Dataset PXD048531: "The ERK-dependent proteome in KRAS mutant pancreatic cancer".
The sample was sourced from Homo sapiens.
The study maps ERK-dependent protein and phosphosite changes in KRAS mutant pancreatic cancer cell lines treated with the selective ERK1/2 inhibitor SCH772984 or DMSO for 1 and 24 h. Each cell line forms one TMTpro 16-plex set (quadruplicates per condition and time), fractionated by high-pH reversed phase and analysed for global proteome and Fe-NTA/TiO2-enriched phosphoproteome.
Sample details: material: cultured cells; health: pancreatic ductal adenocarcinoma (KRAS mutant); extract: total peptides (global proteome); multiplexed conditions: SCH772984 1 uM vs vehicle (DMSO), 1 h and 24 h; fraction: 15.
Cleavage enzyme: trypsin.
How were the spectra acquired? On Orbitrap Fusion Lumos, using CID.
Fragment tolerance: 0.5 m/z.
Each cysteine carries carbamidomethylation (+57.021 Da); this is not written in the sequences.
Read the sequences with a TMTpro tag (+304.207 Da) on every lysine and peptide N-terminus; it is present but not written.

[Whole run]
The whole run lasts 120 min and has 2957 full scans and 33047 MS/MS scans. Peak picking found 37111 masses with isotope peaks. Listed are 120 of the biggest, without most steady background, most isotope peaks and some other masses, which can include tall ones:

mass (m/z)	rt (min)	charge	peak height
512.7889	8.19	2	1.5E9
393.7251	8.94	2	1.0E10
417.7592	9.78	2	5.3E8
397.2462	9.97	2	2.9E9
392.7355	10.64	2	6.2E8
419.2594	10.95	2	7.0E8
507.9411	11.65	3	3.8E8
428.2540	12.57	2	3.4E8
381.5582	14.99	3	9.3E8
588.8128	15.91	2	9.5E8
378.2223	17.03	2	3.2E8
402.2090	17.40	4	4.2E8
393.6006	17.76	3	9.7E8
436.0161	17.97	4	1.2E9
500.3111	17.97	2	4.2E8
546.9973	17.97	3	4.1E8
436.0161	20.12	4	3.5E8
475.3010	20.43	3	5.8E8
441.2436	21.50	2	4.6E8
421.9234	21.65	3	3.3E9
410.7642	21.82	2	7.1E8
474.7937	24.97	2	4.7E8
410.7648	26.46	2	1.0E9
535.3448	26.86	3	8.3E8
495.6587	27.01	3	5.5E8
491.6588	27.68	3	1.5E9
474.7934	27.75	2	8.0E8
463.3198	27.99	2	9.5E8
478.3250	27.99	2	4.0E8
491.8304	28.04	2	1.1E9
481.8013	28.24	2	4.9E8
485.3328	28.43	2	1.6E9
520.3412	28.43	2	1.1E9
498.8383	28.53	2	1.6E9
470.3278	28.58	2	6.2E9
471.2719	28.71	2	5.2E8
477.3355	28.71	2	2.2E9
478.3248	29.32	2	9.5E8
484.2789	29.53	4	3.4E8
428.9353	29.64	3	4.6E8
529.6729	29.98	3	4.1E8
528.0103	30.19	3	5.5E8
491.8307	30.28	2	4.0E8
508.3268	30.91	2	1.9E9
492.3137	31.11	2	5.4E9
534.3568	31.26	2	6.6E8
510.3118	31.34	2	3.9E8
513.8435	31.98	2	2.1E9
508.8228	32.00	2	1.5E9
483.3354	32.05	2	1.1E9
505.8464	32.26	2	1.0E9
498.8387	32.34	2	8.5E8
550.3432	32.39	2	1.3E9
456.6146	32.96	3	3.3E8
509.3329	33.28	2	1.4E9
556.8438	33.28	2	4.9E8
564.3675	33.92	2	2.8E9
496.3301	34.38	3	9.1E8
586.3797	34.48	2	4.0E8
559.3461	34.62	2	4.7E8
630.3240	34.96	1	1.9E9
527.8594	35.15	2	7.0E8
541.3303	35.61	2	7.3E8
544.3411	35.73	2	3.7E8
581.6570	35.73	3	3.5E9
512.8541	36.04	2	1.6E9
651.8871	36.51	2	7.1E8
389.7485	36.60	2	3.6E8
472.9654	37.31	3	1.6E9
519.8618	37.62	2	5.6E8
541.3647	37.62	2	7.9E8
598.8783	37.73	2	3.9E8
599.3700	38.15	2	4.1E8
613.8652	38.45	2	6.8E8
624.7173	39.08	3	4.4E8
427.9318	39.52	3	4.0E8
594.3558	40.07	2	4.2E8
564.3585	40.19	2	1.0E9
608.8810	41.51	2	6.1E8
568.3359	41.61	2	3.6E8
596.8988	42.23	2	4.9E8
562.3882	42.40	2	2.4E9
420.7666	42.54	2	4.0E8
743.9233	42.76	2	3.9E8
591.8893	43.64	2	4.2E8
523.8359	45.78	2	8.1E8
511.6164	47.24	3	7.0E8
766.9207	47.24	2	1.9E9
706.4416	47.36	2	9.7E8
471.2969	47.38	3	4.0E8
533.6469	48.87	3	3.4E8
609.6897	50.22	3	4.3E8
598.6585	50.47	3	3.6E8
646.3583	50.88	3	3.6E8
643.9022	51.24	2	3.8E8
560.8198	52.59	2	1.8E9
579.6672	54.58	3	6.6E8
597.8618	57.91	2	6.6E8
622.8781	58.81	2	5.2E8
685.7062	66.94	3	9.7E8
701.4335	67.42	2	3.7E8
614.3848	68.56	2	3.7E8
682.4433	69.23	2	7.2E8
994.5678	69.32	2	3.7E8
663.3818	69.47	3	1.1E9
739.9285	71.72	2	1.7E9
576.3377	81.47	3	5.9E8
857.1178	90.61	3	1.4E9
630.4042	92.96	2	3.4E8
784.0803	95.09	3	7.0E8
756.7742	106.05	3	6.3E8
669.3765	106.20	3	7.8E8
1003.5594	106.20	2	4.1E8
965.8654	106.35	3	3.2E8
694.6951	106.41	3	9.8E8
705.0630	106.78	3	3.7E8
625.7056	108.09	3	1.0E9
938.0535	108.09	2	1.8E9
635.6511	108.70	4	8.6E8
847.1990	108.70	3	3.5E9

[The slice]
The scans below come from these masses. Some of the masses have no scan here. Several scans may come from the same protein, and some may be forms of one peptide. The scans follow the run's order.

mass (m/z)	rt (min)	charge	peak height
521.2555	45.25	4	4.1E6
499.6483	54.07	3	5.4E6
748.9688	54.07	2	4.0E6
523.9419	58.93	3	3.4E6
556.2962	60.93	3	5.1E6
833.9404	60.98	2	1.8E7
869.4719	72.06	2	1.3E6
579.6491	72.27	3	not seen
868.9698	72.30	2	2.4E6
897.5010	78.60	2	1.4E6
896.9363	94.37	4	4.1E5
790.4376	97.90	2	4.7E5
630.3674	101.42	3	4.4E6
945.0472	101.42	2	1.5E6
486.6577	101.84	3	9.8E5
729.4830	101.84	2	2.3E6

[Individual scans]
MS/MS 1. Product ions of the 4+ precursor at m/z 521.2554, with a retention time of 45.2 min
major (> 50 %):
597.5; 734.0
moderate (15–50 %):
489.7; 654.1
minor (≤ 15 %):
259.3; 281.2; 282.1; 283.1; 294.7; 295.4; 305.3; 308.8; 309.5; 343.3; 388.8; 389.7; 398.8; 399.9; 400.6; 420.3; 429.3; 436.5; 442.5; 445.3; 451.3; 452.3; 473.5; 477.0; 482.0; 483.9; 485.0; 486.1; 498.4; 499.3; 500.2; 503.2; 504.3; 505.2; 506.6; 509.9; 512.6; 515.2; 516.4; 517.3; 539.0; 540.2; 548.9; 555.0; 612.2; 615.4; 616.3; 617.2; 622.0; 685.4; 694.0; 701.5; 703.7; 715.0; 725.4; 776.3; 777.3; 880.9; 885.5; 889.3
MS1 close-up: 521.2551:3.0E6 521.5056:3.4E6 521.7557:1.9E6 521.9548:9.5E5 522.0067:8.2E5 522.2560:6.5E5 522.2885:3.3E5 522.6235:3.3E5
Hits: {"DPVCLPCDHVHCLR": "strong"}
Fragment matches:
y9^2 597.5
y9^3 398.8
y10^2 +L 654.1
y11^2 +C 734.0
y11^3 489.7
b1 +D 420.3
b2 +P 517.3
b3 +V 616.3
b3^2 308.8
b4 +C 776.3
b4^2 388.8
b3 isotope 617.2
b4 isotope 777.3

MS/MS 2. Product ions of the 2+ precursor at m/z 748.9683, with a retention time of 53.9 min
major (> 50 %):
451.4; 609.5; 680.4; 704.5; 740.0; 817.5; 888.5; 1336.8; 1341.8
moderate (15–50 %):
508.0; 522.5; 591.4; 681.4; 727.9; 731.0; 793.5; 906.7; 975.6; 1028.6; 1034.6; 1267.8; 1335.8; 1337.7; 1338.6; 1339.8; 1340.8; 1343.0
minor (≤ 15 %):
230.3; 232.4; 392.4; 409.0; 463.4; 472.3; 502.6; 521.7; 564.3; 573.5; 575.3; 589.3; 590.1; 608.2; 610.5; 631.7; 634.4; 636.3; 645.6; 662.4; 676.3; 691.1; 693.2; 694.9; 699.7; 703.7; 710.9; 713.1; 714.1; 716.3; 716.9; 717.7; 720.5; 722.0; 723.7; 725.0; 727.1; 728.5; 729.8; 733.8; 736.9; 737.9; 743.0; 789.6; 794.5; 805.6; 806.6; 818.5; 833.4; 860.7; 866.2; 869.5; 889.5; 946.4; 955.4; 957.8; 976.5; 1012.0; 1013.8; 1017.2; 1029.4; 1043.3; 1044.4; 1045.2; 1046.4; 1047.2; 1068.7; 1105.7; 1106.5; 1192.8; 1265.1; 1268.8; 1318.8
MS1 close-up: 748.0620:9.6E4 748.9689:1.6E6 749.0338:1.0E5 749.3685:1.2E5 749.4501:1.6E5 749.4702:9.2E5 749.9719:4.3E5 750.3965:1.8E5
Hits: {"SAQLIASAK": "very strong"}
Fragment matches:
y1 +K 451.4
y2 +A 522.5
y3 +S 609.5
y4 +A 680.4
y5 +I 793.5
y6 +L 906.7
y7 +Q 1034.6
y8 +A 1105.7
b1 +S 392.4
b2 +A 463.4
b3 +Q 591.4
b4 +L 704.5
b5 +I 817.5
b6 +A 888.5
b7 +S 975.6
b8 +A 1046.4
y4-H2O 662.4
b7-H2O 957.8
b8-H2O 1028.6
a5 789.6
p-H2O^2 740.0
y3 isotope 610.5
y4 isotope 681.4
y5 isotope 794.5
b5 isotope 818.5
b6 isotope 889.5
b7 isotope 976.5
b8-H2O isotope 1029.4
y8 isotope 1106.5

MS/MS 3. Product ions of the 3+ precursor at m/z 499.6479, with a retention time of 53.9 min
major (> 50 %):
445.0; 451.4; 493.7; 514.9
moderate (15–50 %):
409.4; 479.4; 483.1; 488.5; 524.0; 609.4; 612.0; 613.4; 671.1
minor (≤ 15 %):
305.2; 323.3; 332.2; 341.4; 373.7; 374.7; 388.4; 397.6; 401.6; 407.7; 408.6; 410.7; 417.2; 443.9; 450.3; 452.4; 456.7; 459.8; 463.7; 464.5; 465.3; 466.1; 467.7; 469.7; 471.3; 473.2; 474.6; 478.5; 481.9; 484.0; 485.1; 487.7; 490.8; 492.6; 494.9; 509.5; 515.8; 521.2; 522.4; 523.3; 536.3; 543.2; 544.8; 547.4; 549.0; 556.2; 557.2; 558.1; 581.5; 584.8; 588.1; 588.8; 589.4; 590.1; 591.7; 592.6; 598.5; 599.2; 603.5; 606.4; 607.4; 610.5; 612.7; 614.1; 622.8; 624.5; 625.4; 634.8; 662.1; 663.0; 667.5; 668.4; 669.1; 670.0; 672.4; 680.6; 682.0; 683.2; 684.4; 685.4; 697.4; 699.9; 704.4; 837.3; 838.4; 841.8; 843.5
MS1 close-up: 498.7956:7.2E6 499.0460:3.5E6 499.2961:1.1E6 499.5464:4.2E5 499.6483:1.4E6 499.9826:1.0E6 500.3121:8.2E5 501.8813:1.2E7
The same neutral mass as scan 2, in a different charge state and at about the same time. The peaks in common include scan 2's b4, y1, y2, y3 and y4.
Hits: {"SAQLIASAK": "very strong"}
Fragment matches:
y1 +K 451.4
y2 +A 522.4
y3 +S 609.4
y4 +A 680.6
b4 704.4
b5^2 +I 409.4
b6^2 +A 445.0
b7^2 +S 488.5
b8^2 +A 524.0
b7-H2O^2 479.4
b8-H2O^2 514.9
p-H2O^3 493.7
y1 isotope 452.4
y2 isotope 523.3
y3 isotope 610.5

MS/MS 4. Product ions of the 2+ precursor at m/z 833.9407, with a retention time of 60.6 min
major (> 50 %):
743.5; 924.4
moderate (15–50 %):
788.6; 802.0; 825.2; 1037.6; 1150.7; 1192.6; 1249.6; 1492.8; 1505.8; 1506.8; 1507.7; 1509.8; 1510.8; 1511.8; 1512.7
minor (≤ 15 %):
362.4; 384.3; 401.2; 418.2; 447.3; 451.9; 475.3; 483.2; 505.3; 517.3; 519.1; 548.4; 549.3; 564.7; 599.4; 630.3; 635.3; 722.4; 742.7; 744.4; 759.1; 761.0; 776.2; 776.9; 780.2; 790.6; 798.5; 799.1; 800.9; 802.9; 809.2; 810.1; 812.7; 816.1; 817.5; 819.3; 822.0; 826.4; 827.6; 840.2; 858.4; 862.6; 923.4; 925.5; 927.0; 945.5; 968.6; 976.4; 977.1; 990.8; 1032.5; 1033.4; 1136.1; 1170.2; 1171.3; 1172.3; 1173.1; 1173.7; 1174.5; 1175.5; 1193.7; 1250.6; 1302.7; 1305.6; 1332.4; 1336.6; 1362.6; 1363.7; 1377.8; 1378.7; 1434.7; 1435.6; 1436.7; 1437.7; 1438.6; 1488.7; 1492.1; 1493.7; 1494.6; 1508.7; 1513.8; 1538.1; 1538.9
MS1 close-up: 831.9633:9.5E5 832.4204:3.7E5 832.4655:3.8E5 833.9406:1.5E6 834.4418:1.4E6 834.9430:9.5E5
Hits: {"GICSSDILVQDR": "very strong"}
Fragment matches:
y3 +QDR 418.2
y4 +V 517.3
y5 +L 630.3
y6 +I 743.5
y8 +SD 945.5
y9 +S 1032.5
y10 +C 1192.6
y11 +I 1305.6
b1 +G 362.4
b2 +I 475.3
b3 +C 635.3
b4 +S 722.4
b6 +SD 924.4
b7 +I 1037.6
b8 +L 1150.7
b9 +V 1249.6
b10 +Q 1377.8
b11 +D 1492.8
y3-NH3 401.2
y10-NH3 1175.5
a2 447.3
p-H2O^2 825.2
y6 isotope 744.4
b6 isotope 925.5
y9 isotope 1033.4
y10 isotope 1193.7
b9 isotope 1250.6
b10 isotope 1378.7
b11 isotope 1493.7

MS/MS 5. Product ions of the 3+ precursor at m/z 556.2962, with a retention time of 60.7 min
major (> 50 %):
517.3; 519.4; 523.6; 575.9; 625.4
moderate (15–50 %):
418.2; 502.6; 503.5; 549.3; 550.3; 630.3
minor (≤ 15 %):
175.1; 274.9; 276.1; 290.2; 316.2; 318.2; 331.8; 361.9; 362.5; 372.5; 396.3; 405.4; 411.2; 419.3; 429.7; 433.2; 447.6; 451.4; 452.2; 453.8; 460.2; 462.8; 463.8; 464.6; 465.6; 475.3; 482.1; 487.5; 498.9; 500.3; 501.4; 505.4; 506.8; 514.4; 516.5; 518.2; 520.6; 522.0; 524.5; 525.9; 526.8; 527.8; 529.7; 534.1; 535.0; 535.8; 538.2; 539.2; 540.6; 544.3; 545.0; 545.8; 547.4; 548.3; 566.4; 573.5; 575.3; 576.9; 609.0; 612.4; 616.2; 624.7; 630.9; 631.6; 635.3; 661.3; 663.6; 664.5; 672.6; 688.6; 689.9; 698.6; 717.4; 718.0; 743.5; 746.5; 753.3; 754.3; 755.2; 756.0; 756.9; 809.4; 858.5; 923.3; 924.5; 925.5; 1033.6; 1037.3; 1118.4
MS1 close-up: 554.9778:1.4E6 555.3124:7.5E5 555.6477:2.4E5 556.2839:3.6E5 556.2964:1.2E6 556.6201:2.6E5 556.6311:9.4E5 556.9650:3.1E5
The same neutral mass as scan 4, at another charge and at about the same time. The peaks in common include scan 4's b2, b3, b6, y3, y4, y5 and y6.
Hits: {"GICSSDILVQDR": "very strong"}
Fragment matches:
y2 +DR 290.2
y3 +Q 418.2
y4 +V 517.3
y5 +L 630.3
y6 +I 743.5
y6^2 372.5
y7 +D 858.5
y7^2 429.7
b2 +GI 475.3
b3 +C 635.3
b6 +SSD 924.5
b6^2 462.8
b7^2 +I 519.4
b8^2 +L 575.9
b9^2 +V 625.4
y4-NH3 500.3
y5-H2O 612.4
p-H2O^3 550.3
y3 isotope 419.3
y4 isotope 518.2
b6 isotope 925.5

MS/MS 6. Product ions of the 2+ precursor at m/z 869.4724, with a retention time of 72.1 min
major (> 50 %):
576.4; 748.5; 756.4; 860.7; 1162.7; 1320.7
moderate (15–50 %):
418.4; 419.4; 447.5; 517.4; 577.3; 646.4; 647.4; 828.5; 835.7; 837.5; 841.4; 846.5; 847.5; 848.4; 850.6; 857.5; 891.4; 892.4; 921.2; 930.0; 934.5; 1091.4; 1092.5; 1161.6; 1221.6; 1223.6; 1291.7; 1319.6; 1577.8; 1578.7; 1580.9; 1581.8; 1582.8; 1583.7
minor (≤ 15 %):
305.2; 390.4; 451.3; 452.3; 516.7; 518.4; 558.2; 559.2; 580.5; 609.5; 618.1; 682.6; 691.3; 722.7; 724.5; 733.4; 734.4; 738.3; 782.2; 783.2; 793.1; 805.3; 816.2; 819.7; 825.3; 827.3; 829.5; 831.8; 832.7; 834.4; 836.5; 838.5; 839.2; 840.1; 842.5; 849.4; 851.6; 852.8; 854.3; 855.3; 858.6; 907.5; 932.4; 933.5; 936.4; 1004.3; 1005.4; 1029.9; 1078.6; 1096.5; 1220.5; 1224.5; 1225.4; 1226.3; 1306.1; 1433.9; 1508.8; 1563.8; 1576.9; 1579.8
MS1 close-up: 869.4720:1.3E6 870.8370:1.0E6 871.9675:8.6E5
Hits: {"LVESISLDENGTR isolated at M+1": "very strong"}
Fragment matches:
y4 447.5
y5 +E 576.4
y6 +D 691.3
y8 +SL 891.4
y10 +SI 1091.4
y11 +E 1220.5
y12 +V 1319.6
b1 +L 418.4
b2 +V 517.4
b3 +E 646.4
b4 +S 733.4
b5 +I 846.5
b6 +S 933.5
b8 +LD 1161.6
b5-H2O 828.5
a1 390.4
a11 1433.9
b1 isotope 419.4
y5 isotope 577.3

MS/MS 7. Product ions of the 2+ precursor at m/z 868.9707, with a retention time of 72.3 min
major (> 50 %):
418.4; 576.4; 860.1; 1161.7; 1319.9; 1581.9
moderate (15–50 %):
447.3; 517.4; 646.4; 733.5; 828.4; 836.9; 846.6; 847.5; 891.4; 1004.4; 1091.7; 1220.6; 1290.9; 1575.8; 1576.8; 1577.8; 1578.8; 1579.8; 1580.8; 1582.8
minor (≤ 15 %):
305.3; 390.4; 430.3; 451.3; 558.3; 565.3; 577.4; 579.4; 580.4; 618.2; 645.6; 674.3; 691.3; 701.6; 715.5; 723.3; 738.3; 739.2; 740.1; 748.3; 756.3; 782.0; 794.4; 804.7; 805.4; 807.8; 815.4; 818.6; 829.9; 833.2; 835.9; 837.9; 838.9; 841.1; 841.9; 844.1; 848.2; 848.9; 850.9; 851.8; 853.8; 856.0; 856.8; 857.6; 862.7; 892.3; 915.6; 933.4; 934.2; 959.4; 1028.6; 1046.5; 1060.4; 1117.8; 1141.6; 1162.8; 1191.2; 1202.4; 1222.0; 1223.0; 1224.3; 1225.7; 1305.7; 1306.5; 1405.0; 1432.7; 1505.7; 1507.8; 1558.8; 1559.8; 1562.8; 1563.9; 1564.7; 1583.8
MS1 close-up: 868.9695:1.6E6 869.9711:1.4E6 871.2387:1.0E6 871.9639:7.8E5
Hits: {"LVESISLDENGTR": "very strong"}
Fragment matches:
y4 447.3
y5 +E 576.4
y6 +D 691.3
y8 +SL 891.4
y9 +I 1004.4
y10 +S 1091.7
y11 +E 1220.6
y12 +V 1319.9
b1 +L 418.4
b2 +V 517.4
b3 +E 646.4
b4 +S 733.5
b5 +I 846.6
b8 +SLD 1161.7
b9 +E 1290.9
b12 +NGT 1562.8
y4-NH3 430.3
y5-H2O 558.3
y6-NH3 674.3
b4-H2O 715.5
b6-H2O 915.6
b7-H2O 1028.6
a1 390.4
a5 818.6
p-H2O^2 860.1
y5 isotope 577.4
b5 isotope 847.5
y8 isotope 892.3
b8 isotope 1162.8
b12 isotope 1563.9

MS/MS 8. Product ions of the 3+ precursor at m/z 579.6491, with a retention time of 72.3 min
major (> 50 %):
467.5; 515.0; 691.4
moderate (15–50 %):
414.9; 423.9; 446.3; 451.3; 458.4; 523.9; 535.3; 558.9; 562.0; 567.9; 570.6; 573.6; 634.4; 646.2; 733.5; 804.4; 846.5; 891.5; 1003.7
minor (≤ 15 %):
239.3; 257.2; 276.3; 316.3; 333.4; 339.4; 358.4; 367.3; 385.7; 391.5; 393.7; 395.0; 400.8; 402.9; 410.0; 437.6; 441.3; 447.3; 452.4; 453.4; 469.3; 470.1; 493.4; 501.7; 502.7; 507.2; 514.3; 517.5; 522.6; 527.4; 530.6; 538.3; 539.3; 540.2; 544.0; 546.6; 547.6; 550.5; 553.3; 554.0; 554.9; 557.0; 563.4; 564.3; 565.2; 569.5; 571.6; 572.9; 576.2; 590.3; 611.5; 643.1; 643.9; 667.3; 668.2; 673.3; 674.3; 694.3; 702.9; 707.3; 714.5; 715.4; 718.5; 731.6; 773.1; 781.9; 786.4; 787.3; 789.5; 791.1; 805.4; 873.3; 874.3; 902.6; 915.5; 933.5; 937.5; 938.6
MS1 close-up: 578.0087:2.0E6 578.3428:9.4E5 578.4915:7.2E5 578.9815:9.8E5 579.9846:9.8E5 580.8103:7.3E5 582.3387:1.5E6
The same neutral mass as scan 7, at another charge and at about the same time. Recurring here: scan 7's b2, b4, b5, y5, y6 and y8.
Hits: {"LVESISLDENGTR": "very strong"}
Fragment matches:
y2 +TR 276.3
y3 +G 333.4
y5 +EN 576.2
y6 +D 691.4
y7 +L 804.4
y8 +S 891.5
y8^2 446.3
y9^2 +I 502.7
b2 +LV 517.5
b4 +ES 733.5
b5 +I 846.5
b5^2 423.9
b6 +S 933.5
b6^2 467.5
b7^2 +L 523.9
b11^2 731.6
b12^2 +T 781.9
y6-NH3 674.3
b4-H2O 715.4
b6-H2O 915.5
b6-H2O^2 458.4
b7-H2O^2 515.0
b9^2 or b3 646.2
p-H2O^3 573.6
y7 isotope 805.4

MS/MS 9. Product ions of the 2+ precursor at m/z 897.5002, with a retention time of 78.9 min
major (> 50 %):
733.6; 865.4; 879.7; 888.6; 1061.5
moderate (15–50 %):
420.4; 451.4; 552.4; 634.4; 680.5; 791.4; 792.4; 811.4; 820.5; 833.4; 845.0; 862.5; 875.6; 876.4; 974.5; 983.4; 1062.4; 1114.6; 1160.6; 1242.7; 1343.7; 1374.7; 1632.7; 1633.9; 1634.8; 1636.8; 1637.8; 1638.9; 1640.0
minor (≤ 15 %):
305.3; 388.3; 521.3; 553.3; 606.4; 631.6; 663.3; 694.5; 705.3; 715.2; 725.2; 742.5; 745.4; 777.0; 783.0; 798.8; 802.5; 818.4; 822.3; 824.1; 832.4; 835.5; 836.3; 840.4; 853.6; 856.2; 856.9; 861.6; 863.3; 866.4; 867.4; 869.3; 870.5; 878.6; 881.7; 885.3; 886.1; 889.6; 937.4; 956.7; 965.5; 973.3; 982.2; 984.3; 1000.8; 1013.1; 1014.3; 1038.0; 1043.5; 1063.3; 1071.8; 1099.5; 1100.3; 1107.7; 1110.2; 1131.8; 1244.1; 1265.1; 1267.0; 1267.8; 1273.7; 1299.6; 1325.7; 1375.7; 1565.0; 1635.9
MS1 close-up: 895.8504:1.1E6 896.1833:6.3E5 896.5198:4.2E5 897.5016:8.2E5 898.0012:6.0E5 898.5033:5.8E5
Hits: {"DTLVSYMQTK": "very strong"}
Fragment matches:
y1 +K 451.4
y2 +T 552.4
y3 +Q 680.5
y4 +M 811.4
y5 +Y 974.5
y6 +S 1061.5
y7 +V 1160.6
y8 +L 1273.7
y9 +T 1374.7
b1 +D 420.4
b2 +T 521.3
b3 +L 634.4
b4 +V 733.6
b5 +S 820.5
b6 +Y 983.4
b7 +M 1114.6
b8 +Q 1242.7
b9 +T 1343.7
y3-NH3 663.3
y6-H2O 1043.5
b5-H2O 802.5
b6-H2O 965.5
b9-H2O 1325.7
a3 606.4
p-H2O^2 888.6
y2 isotope 553.3
b6 isotope 984.3
y6 isotope 1062.4
y9 isotope 1375.7

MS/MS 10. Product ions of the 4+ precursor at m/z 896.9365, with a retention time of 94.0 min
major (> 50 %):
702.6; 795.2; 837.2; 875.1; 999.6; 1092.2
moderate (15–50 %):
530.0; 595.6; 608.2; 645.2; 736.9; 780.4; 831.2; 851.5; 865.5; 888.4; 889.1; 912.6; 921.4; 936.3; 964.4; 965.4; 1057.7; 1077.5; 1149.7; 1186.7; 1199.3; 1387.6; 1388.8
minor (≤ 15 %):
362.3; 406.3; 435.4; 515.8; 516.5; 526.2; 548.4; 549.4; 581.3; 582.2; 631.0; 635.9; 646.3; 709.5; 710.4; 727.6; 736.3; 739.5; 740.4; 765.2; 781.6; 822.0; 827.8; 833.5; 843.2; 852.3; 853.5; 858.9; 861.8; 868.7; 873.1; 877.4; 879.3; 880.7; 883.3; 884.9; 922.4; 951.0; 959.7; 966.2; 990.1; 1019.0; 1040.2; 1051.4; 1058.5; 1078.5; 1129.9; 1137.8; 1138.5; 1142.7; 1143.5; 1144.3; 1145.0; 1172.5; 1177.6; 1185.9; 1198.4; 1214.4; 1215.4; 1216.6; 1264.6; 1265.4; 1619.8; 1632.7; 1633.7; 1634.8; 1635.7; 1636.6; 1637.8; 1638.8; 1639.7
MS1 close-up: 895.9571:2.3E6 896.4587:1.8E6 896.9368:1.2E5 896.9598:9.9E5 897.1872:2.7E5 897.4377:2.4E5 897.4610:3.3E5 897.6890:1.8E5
Hits: {"EVLCDHMVDGQPLAEDSGLHIIAACNPYR": "very strong"}
Fragment matches:
y3 +PYR 435.4
y6 +ACN 780.4
y7 +A 851.5
y8 +I 964.4
y9 +I 1077.5
y13^2 736.3
y24^3 889.1
y28^3 1051.4
b5 921.4
b7^2 +HM 595.6
b8^2 +V 645.2
b9^2 +D 702.6
b11^2 +GQ 795.2
b16^2 1057.7
b18^2 +SG 1129.9
y7-H2O 833.5
a1 406.3
b6^2 or y14^3 530.0
y5 or y19^3 709.5
b20^3 or y23-H2O^3 837.2
y6 isotope 781.6
y7 isotope 852.3
b5 isotope 922.4
y8 isotope 965.4
y9 isotope 1078.5

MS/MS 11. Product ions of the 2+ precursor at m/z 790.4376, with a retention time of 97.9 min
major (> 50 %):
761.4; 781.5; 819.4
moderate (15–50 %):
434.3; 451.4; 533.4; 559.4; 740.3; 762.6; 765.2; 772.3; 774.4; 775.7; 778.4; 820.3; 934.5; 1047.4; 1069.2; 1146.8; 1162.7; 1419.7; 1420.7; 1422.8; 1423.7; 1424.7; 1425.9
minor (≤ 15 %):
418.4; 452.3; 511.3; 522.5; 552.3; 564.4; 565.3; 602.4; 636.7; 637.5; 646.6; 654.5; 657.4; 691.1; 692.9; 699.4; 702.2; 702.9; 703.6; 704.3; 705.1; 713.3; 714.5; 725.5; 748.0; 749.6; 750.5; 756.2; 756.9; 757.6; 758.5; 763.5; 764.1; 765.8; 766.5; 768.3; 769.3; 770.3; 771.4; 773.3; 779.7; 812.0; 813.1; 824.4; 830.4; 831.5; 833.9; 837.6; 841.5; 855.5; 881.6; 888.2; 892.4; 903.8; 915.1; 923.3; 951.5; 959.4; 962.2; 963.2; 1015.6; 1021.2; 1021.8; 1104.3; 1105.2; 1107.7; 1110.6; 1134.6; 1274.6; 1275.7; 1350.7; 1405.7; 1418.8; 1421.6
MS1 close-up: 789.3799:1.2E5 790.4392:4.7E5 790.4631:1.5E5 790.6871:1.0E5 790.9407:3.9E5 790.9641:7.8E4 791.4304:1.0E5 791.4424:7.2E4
Hits: {"EVIDMELSALR": "very strong"}
Fragment matches:
y5 559.4
y7 +ME 819.4
y8 +D 934.5
y9 +I 1047.4
y10 +V 1146.8
b1 +E 434.3
b2 +V 533.4
b3 +I 646.6
b4 +D 761.4
b5 +M 892.4
b7 +EL 1134.6
b10 +SAL 1405.7
b9-H2O 1274.6
p-H2O^2 781.5
b4 isotope 762.6
y7 isotope 820.3
b9-H2O isotope 1275.7

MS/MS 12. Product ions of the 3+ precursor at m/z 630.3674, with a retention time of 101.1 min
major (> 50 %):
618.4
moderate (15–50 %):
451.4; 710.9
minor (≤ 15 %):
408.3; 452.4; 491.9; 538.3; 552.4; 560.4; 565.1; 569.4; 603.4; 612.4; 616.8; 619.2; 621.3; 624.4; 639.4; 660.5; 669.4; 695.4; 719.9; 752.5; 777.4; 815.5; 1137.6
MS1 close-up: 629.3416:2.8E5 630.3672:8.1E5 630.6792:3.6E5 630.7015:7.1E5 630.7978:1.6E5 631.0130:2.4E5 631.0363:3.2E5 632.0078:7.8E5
Hits: {"LLNFDTELSTK": "strong"}
Fragment matches:
y1 +K 451.4
y2 +T 552.4
y3 +S 639.4
y4 +L 752.5
b7 1137.6
b7^2 569.4
b9^2 +LS 669.4
y3-H2O 621.3
b7-H2O^2 560.4
b9-H2O^2 660.5
b10-H2O^2 710.9
p-H2O^3 624.4
y1 isotope 452.4

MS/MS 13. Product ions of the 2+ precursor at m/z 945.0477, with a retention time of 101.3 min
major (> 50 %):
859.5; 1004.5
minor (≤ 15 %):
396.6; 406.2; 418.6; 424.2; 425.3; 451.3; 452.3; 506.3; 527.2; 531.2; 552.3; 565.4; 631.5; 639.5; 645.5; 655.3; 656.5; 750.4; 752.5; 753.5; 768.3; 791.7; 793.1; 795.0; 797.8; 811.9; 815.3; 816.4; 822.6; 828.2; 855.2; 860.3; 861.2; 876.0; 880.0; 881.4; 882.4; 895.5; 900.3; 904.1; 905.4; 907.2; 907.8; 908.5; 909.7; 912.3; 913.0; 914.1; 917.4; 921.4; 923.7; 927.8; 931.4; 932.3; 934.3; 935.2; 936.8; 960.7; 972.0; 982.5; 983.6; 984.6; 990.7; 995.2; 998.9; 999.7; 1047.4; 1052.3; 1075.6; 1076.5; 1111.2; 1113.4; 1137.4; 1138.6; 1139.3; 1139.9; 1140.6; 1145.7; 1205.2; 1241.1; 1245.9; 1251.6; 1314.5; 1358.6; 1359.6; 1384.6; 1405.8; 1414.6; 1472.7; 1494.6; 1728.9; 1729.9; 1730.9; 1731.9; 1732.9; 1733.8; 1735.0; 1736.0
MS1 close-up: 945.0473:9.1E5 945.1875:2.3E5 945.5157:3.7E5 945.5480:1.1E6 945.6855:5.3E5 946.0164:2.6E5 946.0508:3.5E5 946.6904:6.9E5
Hits: {"LLNFDTELSTK": "strong"}
Fragment matches:
y1 +K 451.3
y5 881.4
b6-H2O 990.7

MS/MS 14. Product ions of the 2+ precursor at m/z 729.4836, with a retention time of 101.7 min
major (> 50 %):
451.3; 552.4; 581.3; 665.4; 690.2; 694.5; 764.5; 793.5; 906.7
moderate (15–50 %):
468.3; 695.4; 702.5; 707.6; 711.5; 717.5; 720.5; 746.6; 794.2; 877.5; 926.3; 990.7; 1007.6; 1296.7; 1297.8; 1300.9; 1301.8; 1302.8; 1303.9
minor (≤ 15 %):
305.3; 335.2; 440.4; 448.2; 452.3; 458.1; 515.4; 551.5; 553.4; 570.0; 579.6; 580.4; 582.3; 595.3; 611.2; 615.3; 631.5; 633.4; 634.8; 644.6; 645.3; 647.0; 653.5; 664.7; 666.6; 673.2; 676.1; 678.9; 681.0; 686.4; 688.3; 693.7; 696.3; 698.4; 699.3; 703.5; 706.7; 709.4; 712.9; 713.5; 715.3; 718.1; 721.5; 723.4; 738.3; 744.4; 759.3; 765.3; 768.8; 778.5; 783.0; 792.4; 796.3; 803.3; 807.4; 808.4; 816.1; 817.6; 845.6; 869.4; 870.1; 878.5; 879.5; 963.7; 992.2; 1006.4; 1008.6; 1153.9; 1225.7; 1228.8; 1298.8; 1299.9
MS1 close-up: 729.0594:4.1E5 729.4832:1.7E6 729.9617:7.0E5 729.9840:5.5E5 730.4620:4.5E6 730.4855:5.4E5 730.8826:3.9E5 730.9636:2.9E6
Hits: {"YLLVLTK": "strong", "YLIVITK": "very weak"}
Fragment matches, taking the likeliest candidate:
y1 +K 451.3
y2 +T 552.4
y3 +L 665.4
y4 +V 764.5
y5 +L 877.5
y6 +L 990.7
b1 +Y 468.3
b2 +L 581.3
b3 +L 694.5
b4 +V 793.5
b5 +L 906.7
b6 +T 1007.6
a1 440.4
p-H2O^2 720.5
y1 isotope 452.3
b2 isotope 582.3
b3 isotope 695.4
y4 isotope 765.3
y5 isotope 878.5
b6 isotope 1008.6

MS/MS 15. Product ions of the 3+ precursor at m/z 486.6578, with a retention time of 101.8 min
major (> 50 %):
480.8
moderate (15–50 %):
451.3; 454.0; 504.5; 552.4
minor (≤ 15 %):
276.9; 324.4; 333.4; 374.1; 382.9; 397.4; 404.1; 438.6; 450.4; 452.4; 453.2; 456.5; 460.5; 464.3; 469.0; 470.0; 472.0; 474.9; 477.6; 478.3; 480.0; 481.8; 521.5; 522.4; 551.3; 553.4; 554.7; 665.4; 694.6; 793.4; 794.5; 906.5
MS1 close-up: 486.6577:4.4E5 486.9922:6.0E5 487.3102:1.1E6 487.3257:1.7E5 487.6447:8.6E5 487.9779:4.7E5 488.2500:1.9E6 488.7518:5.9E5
The same neutral mass as scan 14, in a different charge state and at about the same time. Shared peaks include scan 14's b3, b4, y1, y2 and y3.
Hits: {"YLLVLTK": "strong", "YLIVITK": "very weak"}
Fragment matches, taking the likeliest candidate:
y1 +K 451.3
y2 +T 552.4
y2^2 276.9
y3 +L 665.4
y3^2 333.4
b3 +YLL 694.6
b4 +V 793.4
b4^2 397.4
b5^2 +L 454.0
b6^2 +T 504.5
p-H2O^3 480.8
y1 isotope 452.4
b4 isotope 794.5

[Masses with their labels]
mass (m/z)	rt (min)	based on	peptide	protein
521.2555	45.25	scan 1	DPVCLPCDHVHCLR	RNF213
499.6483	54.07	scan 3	SAQLIASAK	RNF213
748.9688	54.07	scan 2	SAQLIASAK	RNF213
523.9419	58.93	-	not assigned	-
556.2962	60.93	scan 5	GICSSDILVQDR	RNF213
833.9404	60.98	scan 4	GICSSDILVQDR	RNF213
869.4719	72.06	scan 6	LVESISLDENGTR isolated at M+1	RNF213
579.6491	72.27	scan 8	LVESISLDENGTR	RNF213
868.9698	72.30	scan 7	LVESISLDENGTR	RNF213
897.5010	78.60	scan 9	DTLVSYMQTK	RNF213
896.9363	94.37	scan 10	EVLCDHMVDGQPLAEDSGLHIIAACNPYR	RNF213
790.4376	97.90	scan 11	EVIDMELSALR	RNF213
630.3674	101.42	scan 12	LLNFDTELSTK	RNF213
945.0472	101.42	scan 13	LLNFDTELSTK	RNF213
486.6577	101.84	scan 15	YLLVLTK	RNF213 (or a close relative)
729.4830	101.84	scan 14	YLLVLTK	RNF213 (or a close relative)

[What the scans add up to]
- Scans 1, 2, 3, 4, 5, 6, 7, 8, 9, 10, 11, 12, 13, 14 and 15: 9 peptides of E3 ubiquitin-protein ligase RNF213 (RNF213, Q63HN8). These scans cover residues 2137-2147, 2500-2528, 2601-2613, 2916-2927, 3041-3047, 3387-3395, 4006-4019, 4661-4671 and 5160-5169 of its 5207 residues. 1 of the peptides could also come from a close relative.